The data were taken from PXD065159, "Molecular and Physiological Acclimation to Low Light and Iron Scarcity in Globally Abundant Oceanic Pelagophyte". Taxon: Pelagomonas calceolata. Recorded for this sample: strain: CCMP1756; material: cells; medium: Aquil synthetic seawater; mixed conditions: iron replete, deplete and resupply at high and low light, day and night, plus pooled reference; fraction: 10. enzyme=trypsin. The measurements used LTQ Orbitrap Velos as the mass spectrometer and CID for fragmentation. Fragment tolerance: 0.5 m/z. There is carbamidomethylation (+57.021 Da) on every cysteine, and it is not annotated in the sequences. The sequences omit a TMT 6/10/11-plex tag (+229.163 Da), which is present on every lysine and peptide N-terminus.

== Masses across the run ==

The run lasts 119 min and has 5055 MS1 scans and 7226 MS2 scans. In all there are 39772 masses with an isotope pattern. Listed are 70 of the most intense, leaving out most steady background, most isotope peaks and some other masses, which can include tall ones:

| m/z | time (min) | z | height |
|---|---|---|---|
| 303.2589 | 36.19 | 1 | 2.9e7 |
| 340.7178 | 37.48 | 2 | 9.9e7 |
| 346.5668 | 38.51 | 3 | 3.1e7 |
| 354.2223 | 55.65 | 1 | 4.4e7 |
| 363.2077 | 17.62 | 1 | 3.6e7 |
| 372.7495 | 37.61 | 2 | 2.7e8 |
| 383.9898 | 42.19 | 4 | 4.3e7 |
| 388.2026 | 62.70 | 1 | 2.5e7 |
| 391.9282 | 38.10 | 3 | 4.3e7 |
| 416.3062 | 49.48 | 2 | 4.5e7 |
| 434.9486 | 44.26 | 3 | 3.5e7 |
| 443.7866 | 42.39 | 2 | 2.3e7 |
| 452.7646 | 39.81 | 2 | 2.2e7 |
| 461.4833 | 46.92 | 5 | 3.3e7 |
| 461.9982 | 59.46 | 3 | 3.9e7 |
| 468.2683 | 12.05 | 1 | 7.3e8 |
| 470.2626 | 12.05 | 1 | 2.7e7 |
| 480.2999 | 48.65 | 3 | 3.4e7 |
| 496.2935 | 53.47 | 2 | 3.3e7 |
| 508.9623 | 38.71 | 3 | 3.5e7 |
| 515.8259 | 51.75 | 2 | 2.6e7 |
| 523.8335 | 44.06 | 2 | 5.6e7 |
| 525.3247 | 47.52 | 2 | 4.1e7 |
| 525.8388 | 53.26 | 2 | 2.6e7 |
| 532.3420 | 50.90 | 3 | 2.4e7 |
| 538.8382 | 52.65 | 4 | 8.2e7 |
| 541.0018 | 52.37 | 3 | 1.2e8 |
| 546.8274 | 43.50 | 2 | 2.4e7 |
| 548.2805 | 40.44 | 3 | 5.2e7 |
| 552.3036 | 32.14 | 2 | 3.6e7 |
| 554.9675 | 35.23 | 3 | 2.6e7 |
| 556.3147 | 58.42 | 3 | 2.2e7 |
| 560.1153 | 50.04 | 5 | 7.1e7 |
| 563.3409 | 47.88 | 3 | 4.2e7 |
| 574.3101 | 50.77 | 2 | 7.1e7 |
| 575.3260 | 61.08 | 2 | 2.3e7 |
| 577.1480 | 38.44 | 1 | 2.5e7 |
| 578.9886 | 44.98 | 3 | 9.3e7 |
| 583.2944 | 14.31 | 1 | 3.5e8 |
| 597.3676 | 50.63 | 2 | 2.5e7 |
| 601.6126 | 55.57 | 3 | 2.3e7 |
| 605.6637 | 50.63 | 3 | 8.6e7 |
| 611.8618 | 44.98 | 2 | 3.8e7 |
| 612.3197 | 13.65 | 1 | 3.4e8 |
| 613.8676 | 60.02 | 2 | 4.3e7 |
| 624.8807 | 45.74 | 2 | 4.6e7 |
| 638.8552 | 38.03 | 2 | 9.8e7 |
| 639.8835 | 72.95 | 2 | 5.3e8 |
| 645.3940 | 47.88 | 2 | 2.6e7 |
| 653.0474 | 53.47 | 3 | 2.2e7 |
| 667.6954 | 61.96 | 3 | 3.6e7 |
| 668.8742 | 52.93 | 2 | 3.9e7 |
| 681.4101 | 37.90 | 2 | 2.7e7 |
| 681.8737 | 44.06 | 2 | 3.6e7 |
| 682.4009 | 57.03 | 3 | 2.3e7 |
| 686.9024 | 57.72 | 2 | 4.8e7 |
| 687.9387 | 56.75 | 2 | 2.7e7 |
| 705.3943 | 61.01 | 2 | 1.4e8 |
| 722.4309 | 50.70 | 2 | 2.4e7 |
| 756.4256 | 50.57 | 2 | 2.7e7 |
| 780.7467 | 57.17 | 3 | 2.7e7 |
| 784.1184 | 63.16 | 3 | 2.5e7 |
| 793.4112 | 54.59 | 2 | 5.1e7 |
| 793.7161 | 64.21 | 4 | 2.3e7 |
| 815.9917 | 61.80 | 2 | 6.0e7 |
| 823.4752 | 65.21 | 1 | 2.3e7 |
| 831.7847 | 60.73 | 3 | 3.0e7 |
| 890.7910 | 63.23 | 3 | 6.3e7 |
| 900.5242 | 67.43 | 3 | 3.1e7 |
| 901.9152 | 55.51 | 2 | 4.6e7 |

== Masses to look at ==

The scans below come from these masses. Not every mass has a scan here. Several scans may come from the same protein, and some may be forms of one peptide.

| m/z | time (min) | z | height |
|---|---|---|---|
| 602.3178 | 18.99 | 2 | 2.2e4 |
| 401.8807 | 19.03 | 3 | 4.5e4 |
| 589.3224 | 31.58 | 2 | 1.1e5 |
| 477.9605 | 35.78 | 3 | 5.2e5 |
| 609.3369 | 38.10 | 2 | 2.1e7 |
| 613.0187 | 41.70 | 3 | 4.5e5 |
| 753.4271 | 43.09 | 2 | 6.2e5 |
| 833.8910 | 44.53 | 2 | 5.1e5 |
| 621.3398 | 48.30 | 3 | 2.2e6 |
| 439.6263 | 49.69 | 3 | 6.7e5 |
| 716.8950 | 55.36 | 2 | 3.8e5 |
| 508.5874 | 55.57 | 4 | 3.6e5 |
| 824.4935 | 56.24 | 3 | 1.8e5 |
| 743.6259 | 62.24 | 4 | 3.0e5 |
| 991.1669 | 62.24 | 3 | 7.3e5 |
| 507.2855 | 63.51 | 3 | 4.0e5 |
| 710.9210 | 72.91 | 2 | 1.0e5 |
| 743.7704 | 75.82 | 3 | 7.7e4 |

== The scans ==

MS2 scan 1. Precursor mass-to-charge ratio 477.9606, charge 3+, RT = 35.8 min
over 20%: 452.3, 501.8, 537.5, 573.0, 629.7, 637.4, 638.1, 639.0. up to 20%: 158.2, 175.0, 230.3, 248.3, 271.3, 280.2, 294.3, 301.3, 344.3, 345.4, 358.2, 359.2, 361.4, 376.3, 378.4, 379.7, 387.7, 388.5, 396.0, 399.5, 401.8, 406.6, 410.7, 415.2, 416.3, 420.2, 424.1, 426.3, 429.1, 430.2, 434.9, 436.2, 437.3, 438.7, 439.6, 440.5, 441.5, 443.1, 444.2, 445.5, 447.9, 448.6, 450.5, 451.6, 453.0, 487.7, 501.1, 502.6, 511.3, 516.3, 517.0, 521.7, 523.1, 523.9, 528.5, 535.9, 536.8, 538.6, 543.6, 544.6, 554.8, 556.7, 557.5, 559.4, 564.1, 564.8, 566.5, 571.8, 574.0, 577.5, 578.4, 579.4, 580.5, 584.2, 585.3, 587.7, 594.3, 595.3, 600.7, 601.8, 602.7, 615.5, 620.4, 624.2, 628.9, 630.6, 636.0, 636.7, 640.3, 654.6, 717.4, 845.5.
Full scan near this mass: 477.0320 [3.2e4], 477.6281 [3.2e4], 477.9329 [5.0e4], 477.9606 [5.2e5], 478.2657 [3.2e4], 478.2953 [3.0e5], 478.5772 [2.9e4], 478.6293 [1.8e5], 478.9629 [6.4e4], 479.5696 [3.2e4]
ID: KQSEAAALR (very strong)
Source protein: NUA/TPR/MLP1-2-like domain-containing protein (PECAL_3P24240, A0A8J2SI50)
Marked peaks:
ion	m/z
y1	175.0
y4	430.2
y7	717.4
y8	845.5
b2++	358.2
b3++	401.8
b5++	501.8
b6++	537.5
b7++	573.0
b8++	629.7
a1	559.4

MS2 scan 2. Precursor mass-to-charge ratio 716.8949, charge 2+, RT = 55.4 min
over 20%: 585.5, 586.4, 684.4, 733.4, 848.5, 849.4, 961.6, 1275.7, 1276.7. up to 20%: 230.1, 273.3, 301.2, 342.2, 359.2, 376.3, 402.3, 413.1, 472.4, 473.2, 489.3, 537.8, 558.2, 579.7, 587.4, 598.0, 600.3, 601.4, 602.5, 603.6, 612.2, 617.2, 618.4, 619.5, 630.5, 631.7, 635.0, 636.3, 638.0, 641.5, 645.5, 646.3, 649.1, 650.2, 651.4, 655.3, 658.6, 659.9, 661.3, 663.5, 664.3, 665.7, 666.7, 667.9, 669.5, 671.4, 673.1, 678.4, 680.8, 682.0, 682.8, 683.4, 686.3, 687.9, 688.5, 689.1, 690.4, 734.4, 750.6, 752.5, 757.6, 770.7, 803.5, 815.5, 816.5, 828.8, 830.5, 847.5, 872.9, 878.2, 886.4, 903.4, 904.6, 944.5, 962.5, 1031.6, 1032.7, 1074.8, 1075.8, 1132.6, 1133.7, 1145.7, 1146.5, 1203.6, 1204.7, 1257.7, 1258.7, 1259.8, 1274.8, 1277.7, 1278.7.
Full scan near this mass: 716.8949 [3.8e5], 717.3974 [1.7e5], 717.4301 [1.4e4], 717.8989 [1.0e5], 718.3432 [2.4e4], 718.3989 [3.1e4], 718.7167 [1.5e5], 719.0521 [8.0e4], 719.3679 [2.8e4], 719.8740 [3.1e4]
ID: ATSEDDLIAIR (very strong)
Source protein: Uncharacterized protein (PCAL00307_LOCUS10075, A0A7S4E6Z1)
Marked peaks:
ion	m/z
y3	359.2
y4	472.4
y5	585.5
y7	815.5
y9	1031.6
y10	1132.6
b1	301.2
b2	402.3
b3	489.3
b4	618.4
b5	733.4
b6	848.5
b7	961.6
b9	1145.7
b10	1258.7
b4-H2O	600.3
b6-H2O	830.5
a1	273.3
y5 M+1	586.4
b4 M+1	619.5
b5 M+1	734.4
y7 M+1	816.5
b6 M+1	849.4
b7 M+1	962.5
y9 M+1	1032.7
y10 M+1	1133.7
b9 M+1	1146.5
b10 M+1	1259.8

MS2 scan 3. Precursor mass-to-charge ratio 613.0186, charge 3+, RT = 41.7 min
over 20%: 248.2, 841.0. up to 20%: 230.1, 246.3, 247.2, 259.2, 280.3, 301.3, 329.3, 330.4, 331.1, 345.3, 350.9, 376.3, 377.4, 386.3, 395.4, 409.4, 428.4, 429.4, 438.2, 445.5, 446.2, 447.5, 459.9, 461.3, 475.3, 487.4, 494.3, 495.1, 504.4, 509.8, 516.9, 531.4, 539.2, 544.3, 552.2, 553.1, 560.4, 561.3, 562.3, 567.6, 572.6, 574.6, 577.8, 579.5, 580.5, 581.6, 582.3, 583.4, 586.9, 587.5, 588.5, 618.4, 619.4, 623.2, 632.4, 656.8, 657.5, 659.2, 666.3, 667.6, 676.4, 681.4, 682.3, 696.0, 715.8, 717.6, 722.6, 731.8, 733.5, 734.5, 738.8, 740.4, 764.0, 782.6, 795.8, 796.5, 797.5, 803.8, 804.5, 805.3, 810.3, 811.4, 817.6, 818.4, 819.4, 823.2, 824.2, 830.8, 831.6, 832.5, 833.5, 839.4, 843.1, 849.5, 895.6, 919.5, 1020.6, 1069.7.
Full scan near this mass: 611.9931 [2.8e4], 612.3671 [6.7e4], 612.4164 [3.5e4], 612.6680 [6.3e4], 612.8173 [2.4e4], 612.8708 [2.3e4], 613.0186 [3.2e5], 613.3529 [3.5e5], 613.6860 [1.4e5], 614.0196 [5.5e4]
ID: KTETWDNQK (very strong)
Source protein: Uncharacterized protein (PECAL_6P14430, A0A8J2X7F0)
Marked peaks:
ion	m/z
y1	376.3
y2	504.4
y3	618.4
y4	733.5
y5	919.5
y6	1020.6
b1	587.5
b3	817.6
b3++	409.4
b4++	459.9
b7++	667.6
b8++	731.8
y1 M+1	377.4
y3 M+1	619.4
y4 M+1	734.5

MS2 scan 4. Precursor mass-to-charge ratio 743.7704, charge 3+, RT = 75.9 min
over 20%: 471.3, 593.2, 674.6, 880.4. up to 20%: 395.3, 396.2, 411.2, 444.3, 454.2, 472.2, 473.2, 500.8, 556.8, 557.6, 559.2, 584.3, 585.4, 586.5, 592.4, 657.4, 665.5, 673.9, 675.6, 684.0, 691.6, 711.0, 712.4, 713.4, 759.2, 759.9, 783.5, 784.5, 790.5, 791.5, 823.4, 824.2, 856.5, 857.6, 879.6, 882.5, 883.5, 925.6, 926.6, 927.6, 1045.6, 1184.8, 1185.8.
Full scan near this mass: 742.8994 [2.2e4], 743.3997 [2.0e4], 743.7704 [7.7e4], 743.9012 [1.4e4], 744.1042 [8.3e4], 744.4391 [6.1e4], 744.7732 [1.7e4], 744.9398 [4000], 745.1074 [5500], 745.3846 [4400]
ID: TAAFAVPLLAYVAQLPAQR (very strong)
Source protein: RNA helicase (PECAL_1P29430, A0A8J2SF39)
Marked peaks:
ion	m/z
y4	471.3
y5	584.3
y6	712.4
y7	783.5
y8	882.5
y9	1045.6
b6	790.5
b9++	557.6
b10	1184.8
b10++	593.2
b11++	674.6
b13++	759.9
b15++	880.4
y4-NH3	454.2
y4 M+1	472.2
y5 M+1	585.4
y6 M+1	713.4
y7 M+1	784.5
b6 M+1	791.5
y8 M+1	883.5
b10 M+1	1185.8

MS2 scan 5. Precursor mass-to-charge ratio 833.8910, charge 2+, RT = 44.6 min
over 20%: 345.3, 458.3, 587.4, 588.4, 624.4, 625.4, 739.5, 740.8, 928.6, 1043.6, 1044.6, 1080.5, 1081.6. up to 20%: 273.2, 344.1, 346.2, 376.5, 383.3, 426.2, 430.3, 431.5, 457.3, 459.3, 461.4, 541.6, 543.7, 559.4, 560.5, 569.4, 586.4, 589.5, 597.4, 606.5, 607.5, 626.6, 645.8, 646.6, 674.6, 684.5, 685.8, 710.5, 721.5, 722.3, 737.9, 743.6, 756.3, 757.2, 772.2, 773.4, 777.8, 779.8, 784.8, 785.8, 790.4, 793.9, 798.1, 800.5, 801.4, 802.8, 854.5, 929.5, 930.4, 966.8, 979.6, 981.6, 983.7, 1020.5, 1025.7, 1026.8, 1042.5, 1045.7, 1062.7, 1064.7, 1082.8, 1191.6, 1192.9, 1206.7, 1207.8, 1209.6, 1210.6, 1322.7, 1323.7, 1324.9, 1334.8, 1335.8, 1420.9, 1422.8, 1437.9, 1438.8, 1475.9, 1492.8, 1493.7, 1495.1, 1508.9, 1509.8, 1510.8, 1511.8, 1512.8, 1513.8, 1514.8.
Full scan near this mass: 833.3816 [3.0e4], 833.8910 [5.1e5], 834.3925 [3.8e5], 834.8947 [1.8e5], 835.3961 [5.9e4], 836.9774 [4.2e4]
ID: DIEPEDDYQSAR (very strong)
Source protein: Band 7 domain-containing protein (PECAL_2P25900, A0A8J2SLQ0)
Marked peaks:
ion	m/z
y4	461.4
y5	624.4
y6	739.5
y7	854.5
y9	1080.5
y10	1209.6
y11	1322.7
b1	345.3
b2	458.3
b3	587.4
b4	684.5
b6	928.6
b7	1043.6
b8	1206.7
b9	1334.8
b11	1492.8
y5-NH3	607.5
y10-H2O	1191.6
b3-H2O	569.4
a2	430.3
a3	559.4
b2 M+1	459.3
b3 M+1	588.4
y5 M+1	625.4
b6 M+1	929.5
b7 M+1	1044.6
y9 M+1	1081.6
b8 M+1	1207.8
y10 M+1	1210.6
y11 M+1	1323.7
b9 M+1	1335.8

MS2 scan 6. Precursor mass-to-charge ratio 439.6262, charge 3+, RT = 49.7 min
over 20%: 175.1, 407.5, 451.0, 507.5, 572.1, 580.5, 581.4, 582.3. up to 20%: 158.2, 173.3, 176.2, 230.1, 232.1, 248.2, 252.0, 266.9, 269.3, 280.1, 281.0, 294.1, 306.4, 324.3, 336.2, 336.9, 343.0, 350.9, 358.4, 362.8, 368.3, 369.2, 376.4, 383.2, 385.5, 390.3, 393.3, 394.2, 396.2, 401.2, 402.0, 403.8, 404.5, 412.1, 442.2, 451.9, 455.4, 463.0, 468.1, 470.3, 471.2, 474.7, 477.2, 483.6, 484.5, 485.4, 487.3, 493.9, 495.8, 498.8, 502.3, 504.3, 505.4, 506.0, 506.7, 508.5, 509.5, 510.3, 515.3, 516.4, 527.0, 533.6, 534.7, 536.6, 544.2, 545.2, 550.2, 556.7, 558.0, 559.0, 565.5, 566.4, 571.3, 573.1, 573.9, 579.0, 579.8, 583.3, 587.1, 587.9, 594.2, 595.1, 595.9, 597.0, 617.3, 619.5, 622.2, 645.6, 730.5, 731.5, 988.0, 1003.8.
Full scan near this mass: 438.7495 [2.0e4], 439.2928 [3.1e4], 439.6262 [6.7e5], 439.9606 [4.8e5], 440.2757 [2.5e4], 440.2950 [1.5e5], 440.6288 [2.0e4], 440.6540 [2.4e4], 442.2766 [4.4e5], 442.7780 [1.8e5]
ID: KLLSIER (strong); else KLISIER (very weak)
These differ only by I and L, which have the same mass.
Source protein: Importin subunit alpha (PCAL00307_LOCUS4917, A0A6S8SBV1)
Marked peaks, taking the likeliest candidate:
ion	m/z
y1	175.1
y4	504.3
y5	617.3
y6	730.5
b1++	294.1
b2++	350.9
b3++	407.5
b4++	451.0
b5++	507.5
b6++	572.1
y4-NH3	487.3
b5-NH3++ or b5-H2O++	498.8
y4 M+1	505.4

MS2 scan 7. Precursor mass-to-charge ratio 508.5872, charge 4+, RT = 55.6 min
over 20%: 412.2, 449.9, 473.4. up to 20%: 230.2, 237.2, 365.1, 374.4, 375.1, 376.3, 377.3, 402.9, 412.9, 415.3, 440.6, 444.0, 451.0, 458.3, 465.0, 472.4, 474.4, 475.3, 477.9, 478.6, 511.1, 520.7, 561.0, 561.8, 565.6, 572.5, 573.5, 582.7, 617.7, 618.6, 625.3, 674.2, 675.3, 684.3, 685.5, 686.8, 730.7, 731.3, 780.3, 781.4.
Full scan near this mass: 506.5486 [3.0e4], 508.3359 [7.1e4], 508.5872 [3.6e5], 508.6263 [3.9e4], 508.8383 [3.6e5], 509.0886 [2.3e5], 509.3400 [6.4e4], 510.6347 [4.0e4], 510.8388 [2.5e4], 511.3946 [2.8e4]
ID: KIEGPHLILVPK (very strong)
Source protein: Chromatin-remodeling complex ATPase chain (PECAL_4P12690, A0A8J2SW57)
Marked peaks:
ion	m/z
y1	376.3
y2	473.4
y2++	237.2
y3	572.5
y4	685.5
b6++	561.0
b6+++	374.4
b7++	617.7
b7+++	412.2
b8++	674.2
b8+++	449.9
b9++	730.7
b10++	780.3
y1 M+1	377.3
y2 M+1	474.4

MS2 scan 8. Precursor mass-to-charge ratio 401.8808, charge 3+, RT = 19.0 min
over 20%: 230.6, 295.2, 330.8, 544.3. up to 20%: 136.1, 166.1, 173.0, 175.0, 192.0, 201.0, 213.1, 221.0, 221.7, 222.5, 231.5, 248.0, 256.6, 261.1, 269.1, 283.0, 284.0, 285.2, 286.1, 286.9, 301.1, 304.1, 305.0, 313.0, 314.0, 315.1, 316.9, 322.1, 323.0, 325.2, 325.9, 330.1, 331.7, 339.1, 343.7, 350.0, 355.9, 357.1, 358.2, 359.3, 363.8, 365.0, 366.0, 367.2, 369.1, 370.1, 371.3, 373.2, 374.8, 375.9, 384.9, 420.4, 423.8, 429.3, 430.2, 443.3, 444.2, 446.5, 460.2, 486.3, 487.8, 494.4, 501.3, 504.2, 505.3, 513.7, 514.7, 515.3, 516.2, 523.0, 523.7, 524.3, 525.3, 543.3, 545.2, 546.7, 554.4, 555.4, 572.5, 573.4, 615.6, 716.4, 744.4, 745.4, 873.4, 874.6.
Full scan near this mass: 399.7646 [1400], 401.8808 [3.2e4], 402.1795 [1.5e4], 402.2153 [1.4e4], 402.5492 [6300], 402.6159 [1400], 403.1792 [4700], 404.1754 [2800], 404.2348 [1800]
ID: GAADAEERR (very strong)
Source protein: NUA/TPR/MLP1-2-like domain-containing protein (PECAL_3P24240, A0A8J2SI50)
Marked peaks:
ion	m/z
y1	175.0
y2++	166.1
y3++	230.6
y4++	295.2
y5++	330.8
b2	358.2
b3	429.3
b4	544.3
b6	744.4
b7	873.4
b8++	515.3
b3 M+1	430.2
b4 M+1	545.2
b6 M+1	745.4
b7 M+1	874.6

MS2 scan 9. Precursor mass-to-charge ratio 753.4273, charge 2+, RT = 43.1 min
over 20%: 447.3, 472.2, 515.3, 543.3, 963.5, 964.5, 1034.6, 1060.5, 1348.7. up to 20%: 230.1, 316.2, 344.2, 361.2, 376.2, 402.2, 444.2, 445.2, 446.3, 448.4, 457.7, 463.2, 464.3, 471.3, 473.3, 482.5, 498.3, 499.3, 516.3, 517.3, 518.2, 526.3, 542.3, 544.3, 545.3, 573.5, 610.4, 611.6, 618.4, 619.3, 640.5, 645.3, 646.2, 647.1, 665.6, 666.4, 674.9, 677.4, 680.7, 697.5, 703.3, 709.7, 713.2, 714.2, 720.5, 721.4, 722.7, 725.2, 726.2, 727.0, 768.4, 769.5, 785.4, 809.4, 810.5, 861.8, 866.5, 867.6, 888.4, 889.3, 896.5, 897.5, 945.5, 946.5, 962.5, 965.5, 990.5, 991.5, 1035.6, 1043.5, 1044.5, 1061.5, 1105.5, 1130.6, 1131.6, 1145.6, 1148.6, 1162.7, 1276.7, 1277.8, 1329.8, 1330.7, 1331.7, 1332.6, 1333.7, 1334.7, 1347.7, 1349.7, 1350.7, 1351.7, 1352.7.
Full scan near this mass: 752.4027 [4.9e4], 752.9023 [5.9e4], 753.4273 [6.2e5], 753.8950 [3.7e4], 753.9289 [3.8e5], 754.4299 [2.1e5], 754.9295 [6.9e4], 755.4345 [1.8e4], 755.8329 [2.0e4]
ID: NQAPGAQFSK (very strong)
Source protein: Uroporphyrinogen decarboxylase (URO-D) domain-containing protein (PCAL00307_LOCUS19654, A0A7S4EC73)
Marked peaks:
ion	m/z
y1	376.2
y2	463.2
y3	610.4
y5	809.4
y6	866.5
y7	963.5
y8	1034.6
y9	1162.7
b1	344.2
b2	472.2
b3	543.3
b5	697.5
b6	768.4
b7	896.5
b8	1043.5
b9	1130.6
y4-H2O	720.5
y4-NH3	721.4
y7-H2O	945.5
y9-NH3	1145.6
b3-NH3	526.3
a1	316.2
a2	444.2
a3	515.3
y2 M+1	464.3
b2 M+1	473.3
b3 M+1	544.3
y3 M+1	611.6
b6 M+1	769.5
y5 M+1	810.5
y6 M+1	867.6
b7 M+1	897.5
y7 M+1	964.5
y8 M+1	1035.6
b8 M+1	1044.5
b9 M+1	1131.6

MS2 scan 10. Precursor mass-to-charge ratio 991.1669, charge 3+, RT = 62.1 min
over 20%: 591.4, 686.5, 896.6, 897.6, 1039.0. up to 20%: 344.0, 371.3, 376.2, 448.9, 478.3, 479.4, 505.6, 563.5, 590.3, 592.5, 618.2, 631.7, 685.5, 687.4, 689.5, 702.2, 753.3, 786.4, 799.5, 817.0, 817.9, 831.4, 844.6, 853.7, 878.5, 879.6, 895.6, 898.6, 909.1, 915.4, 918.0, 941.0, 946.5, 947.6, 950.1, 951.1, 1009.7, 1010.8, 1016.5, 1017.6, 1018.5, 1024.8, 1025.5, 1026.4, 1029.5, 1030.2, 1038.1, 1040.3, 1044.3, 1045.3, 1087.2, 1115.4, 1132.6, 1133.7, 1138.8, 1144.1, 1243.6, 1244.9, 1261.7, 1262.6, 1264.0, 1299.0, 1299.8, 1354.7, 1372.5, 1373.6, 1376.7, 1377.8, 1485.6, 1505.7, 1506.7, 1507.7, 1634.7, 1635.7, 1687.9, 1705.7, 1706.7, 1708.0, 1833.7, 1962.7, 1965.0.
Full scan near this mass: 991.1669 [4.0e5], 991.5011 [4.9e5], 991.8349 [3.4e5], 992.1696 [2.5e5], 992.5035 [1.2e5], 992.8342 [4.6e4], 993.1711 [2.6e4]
ID: TM[Oxidation]IPEEADEDEEAQEIPLPNVK (very strong)
Source protein: Ubiquitin-like domain-containing protein (PECAL_2P04280, A0A8J2S9E5)
Marked peaks:
ion	m/z
y4	686.5
y4++	344.0
y6	896.6
y6++	448.9
y7	1009.7
y7++	505.6
y8	1138.8
b2	478.3
b3	591.4
b6	946.5
b7	1017.6
b8	1132.6
b9	1261.7
b10	1376.7
b11	1505.7
b12	1634.7
b12++	817.9
b13	1705.7
b13++	853.7
b21++	1299.0
b9-H2O	1243.6
b13-H2O++	844.6
a3	563.5
b3 M+1	592.5
y4 M+1	687.4
y6 M+1	897.6
b6 M+1	947.6
y7 M+1	1010.8
b7 M+1	1018.5
b8 M+1	1133.7
b9 M+1	1262.6
b10 M+1	1377.8
b12 M+1	1635.7
b13 M+1	1706.7

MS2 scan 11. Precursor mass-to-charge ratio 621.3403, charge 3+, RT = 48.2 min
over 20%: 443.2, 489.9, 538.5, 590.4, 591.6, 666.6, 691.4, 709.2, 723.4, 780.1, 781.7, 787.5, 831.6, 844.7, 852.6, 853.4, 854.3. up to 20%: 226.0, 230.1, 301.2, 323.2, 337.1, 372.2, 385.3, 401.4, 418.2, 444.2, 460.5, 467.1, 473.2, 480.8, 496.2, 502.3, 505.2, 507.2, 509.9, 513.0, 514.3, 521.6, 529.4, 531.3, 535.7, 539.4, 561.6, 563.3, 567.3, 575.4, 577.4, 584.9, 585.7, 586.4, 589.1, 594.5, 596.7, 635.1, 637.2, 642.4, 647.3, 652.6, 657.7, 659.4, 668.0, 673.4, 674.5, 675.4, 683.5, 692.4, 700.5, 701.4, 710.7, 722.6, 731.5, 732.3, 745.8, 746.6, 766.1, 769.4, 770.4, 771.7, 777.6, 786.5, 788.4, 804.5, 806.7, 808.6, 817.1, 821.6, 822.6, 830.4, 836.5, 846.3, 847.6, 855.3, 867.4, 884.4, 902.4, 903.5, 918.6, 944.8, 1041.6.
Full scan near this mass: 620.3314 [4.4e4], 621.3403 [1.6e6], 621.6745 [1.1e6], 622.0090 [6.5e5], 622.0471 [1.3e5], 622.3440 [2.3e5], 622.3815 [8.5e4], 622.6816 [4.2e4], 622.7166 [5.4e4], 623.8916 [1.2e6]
ID: AAAFTIRDQQLNER (very strong)
Source protein: Cilia- and flagella-associated protein 45 (PECAL_5P09020, A0A8J2SPE8)
Marked peaks:
ion	m/z
y3	418.2
y4	531.3
y5	659.4
y6	787.5
y7	902.4
y9++	586.4
y13++	781.7
b1	301.2
b2	372.2
b4	590.4
b5	691.4
b6	804.5
b7++	480.8
b8++	538.5
b10++	666.6
b11++	723.4
b12++	780.1
b13++	844.7
y6-H2O	769.4
y6-NH3	770.4
y9-H2O++	577.4
b5-H2O	673.4
b8-H2O++	529.4
b5 M+1	692.4
y6 M+1	788.4
y7 M+1	903.5

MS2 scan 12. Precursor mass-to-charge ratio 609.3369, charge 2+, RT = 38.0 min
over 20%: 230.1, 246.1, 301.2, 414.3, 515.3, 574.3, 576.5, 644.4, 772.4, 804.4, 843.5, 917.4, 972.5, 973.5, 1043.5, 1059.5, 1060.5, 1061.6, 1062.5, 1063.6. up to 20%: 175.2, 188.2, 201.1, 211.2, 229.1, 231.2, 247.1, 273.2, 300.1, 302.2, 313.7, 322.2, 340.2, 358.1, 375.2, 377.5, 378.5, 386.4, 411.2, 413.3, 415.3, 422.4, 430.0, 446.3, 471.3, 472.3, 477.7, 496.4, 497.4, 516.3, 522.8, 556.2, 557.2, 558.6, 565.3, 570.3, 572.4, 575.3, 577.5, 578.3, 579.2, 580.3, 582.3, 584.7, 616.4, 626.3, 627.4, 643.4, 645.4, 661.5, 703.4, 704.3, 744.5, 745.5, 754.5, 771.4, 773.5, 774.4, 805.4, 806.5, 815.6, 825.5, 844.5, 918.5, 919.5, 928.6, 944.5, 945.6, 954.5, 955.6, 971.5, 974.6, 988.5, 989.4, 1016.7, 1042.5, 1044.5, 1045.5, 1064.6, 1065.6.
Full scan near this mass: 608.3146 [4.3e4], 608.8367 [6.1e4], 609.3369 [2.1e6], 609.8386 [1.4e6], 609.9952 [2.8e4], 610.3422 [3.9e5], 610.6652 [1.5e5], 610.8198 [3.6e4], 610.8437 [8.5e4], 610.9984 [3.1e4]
ID: ALTEQAEAR (very strong)
Source protein: Large ribosomal subunit protein eL19 domain-containing protein (PCAL00307_LOCUS18394, A0A6S8XEU5)
Marked peaks:
ion	m/z
y1	175.2
y2	246.1
y3	375.2
y4	446.3
y5	574.3
y6	703.4
y7	804.4
y8	917.4
b1	301.2
b2	414.3
b3	515.3
b4	644.4
b5	772.4
b6	843.5
b7	972.5
b8	1043.5
y2-NH3	229.1
y5-H2O	556.2
b3-H2O	497.4
b4-H2O	626.3
b5-H2O	754.5
b6-H2O	825.5
b7-H2O	954.5
b7-NH3	955.6
a1	273.2
a2	386.4
a4	616.4
a7	944.5
b2 M+1	415.3
b3 M+1	516.3
y5 M+1	575.3
b4-H2O M+1	627.4
b4 M+1	645.4
y6 M+1	704.3
b5 M+1	773.5
y7 M+1	805.4
b6 M+1	844.5
y8 M+1	918.5
b7 M+1	973.5
b8 M+1	1044.5

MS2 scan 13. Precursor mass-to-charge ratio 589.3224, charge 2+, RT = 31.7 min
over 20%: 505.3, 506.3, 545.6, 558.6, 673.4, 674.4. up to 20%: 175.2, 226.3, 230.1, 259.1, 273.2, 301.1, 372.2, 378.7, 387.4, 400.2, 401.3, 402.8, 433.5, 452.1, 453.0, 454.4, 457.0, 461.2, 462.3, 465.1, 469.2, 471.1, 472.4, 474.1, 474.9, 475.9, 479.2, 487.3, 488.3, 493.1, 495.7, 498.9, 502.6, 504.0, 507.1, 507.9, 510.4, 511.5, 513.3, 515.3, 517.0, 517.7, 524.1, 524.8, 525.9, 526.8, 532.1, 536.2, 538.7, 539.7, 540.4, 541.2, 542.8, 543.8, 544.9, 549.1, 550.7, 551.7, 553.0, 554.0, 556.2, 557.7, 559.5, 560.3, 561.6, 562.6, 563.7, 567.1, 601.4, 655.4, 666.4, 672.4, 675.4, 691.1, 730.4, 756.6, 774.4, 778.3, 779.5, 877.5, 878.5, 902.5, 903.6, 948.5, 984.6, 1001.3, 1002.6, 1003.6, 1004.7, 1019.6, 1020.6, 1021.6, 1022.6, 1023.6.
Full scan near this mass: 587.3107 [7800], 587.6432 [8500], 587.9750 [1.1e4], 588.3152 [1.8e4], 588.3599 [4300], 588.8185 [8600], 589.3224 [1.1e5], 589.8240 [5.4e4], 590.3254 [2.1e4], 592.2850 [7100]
ID: AVSADTQTR (very strong)
Source protein: Non-specific serine/threonine protein kinase (PCAL00307_LOCUS6611, A0A7S3ZR10)
Marked peaks:
ion	m/z
y1	175.2
y4	505.3
y7	778.3
y8	877.5
b1	301.1
b2	400.2
b3	487.3
b5	673.4
b6	774.4
b7	902.5
b3-H2O	469.2
b4-H2O	540.4
b5-H2O	655.4
a1	273.2
a2	372.2
b2 M+1	401.3
y4 M+1	506.3
b5 M+1	674.4
y7 M+1	779.5
y8 M+1	878.5
b7 M+1	903.6

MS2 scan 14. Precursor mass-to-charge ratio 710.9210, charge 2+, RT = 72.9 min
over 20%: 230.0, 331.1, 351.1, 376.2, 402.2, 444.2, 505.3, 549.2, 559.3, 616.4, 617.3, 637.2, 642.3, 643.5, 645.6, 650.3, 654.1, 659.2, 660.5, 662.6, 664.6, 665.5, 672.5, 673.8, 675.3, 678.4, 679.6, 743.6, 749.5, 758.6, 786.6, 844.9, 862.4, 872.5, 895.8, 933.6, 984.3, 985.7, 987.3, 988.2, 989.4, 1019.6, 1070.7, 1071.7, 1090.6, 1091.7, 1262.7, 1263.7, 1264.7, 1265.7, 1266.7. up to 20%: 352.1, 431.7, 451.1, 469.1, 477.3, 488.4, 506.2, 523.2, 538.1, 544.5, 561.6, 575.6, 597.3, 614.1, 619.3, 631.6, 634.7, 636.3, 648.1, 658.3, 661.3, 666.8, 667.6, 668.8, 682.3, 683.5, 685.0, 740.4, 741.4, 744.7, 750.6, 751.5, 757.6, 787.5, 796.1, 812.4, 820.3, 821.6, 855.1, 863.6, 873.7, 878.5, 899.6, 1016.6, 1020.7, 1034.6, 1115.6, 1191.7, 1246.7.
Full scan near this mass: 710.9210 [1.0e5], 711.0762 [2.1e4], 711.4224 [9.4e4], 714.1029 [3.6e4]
ID: TAFEALATVLR (very strong)
Source protein: Nucleolar protein 6 (PCAL00307_LOCUS9373, A0A7S3ZU33)
Marked peaks:
ion	m/z
y4	488.4
y5	559.3
y6	672.5
y7	743.6
y8	872.5
y9	1019.6
y10	1090.6
b1	331.1
b2	402.2
b3	549.2
b4	678.4
b5	749.5
b6	862.4
b7	933.6
b8	1034.6
b10	1246.7
b8-H2O	1016.6
b9-H2O	1115.6
a4	650.3
b4 M+1	679.6
y7 M+1	744.7
b5 M+1	750.6
b6 M+1	863.6
y8 M+1	873.7
y9 M+1	1020.7
y10 M+1	1091.7

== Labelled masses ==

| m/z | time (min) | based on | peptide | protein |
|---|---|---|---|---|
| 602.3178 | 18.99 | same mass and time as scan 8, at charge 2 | GAADAEERR | NUA/TPR/MLP1-2-like domain-containing protein (A0A8J2SI50) |
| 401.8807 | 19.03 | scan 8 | GAADAEERR | NUA/TPR/MLP1-2-like domain-containing protein (A0A8J2SI50) |
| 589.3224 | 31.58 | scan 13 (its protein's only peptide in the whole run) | AVSADTQTR | Non-specific serine/threonine protein kinase (A0A7S3ZR10) (rests on one peptide) |
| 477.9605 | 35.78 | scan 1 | KQSEAAALR | NUA/TPR/MLP1-2-like domain-containing protein (A0A8J2SI50) |
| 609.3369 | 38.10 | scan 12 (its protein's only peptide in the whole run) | ALTEQAEAR | Large ribosomal subunit protein eL19 domain-containing protein (A0A6S8XEU5) (rests on one peptide) |
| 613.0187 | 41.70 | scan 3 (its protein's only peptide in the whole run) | KTETWDNQK | Uncharacterized protein (A0A8J2X7F0) (rests on one peptide) |
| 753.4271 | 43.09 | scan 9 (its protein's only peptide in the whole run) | NQAPGAQFSK | Uroporphyrinogen decarboxylase (URO-D) domain-containing protein (A0A7S4EC73) (rests on one peptide) |
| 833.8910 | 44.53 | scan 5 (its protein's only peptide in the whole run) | DIEPEDDYQSAR | Band 7 domain-containing protein (A0A8J2SLQ0) (rests on one peptide) |
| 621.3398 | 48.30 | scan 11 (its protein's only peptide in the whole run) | AAAFTIRDQQLNER | Cilia- and flagella-associated protein 45 (A0A8J2SPE8) (rests on one peptide) |
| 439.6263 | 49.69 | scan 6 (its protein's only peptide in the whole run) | KLLSIER | Importin subunit alpha (A0A6S8SBV1) (rests on one peptide) |
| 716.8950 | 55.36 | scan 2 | ATSEDDLIAIR | Uncharacterized protein (A0A7S4E6Z1) |
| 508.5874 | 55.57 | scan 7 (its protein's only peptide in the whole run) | KIEGPHLILVPK | Chromatin-remodeling complex ATPase chain (A0A8J2SW57) (rests on one peptide) |
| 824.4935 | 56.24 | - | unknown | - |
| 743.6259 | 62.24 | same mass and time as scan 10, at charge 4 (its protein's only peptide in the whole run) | TM[Oxidation]IPEEADEDEEAQEIPLPNVK | Ubiquitin-like domain-containing protein (A0A8J2S9E5) (rests on one peptide) |
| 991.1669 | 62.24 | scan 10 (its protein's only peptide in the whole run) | TM[Oxidation]IPEEADEDEEAQEIPLPNVK | Ubiquitin-like domain-containing protein (A0A8J2S9E5) (rests on one peptide) |
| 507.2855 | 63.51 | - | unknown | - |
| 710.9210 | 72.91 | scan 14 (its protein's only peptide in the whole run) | TAFEALATVLR | Nucleolar protein 6 (A0A7S3ZU33) (rests on one peptide) |
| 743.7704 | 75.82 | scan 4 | TAAFAVPLLAYVAQLPAQR | RNA helicase (A0A8J2SF39) |

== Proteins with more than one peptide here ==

- Scans 1 and 8: 2 peptides of NUA/TPR/MLP1-2-like domain-containing protein (PECAL_3P24240, A0A8J2SI50). These scans cover residues 56-64 and 1515-1523 of its 1591 residues.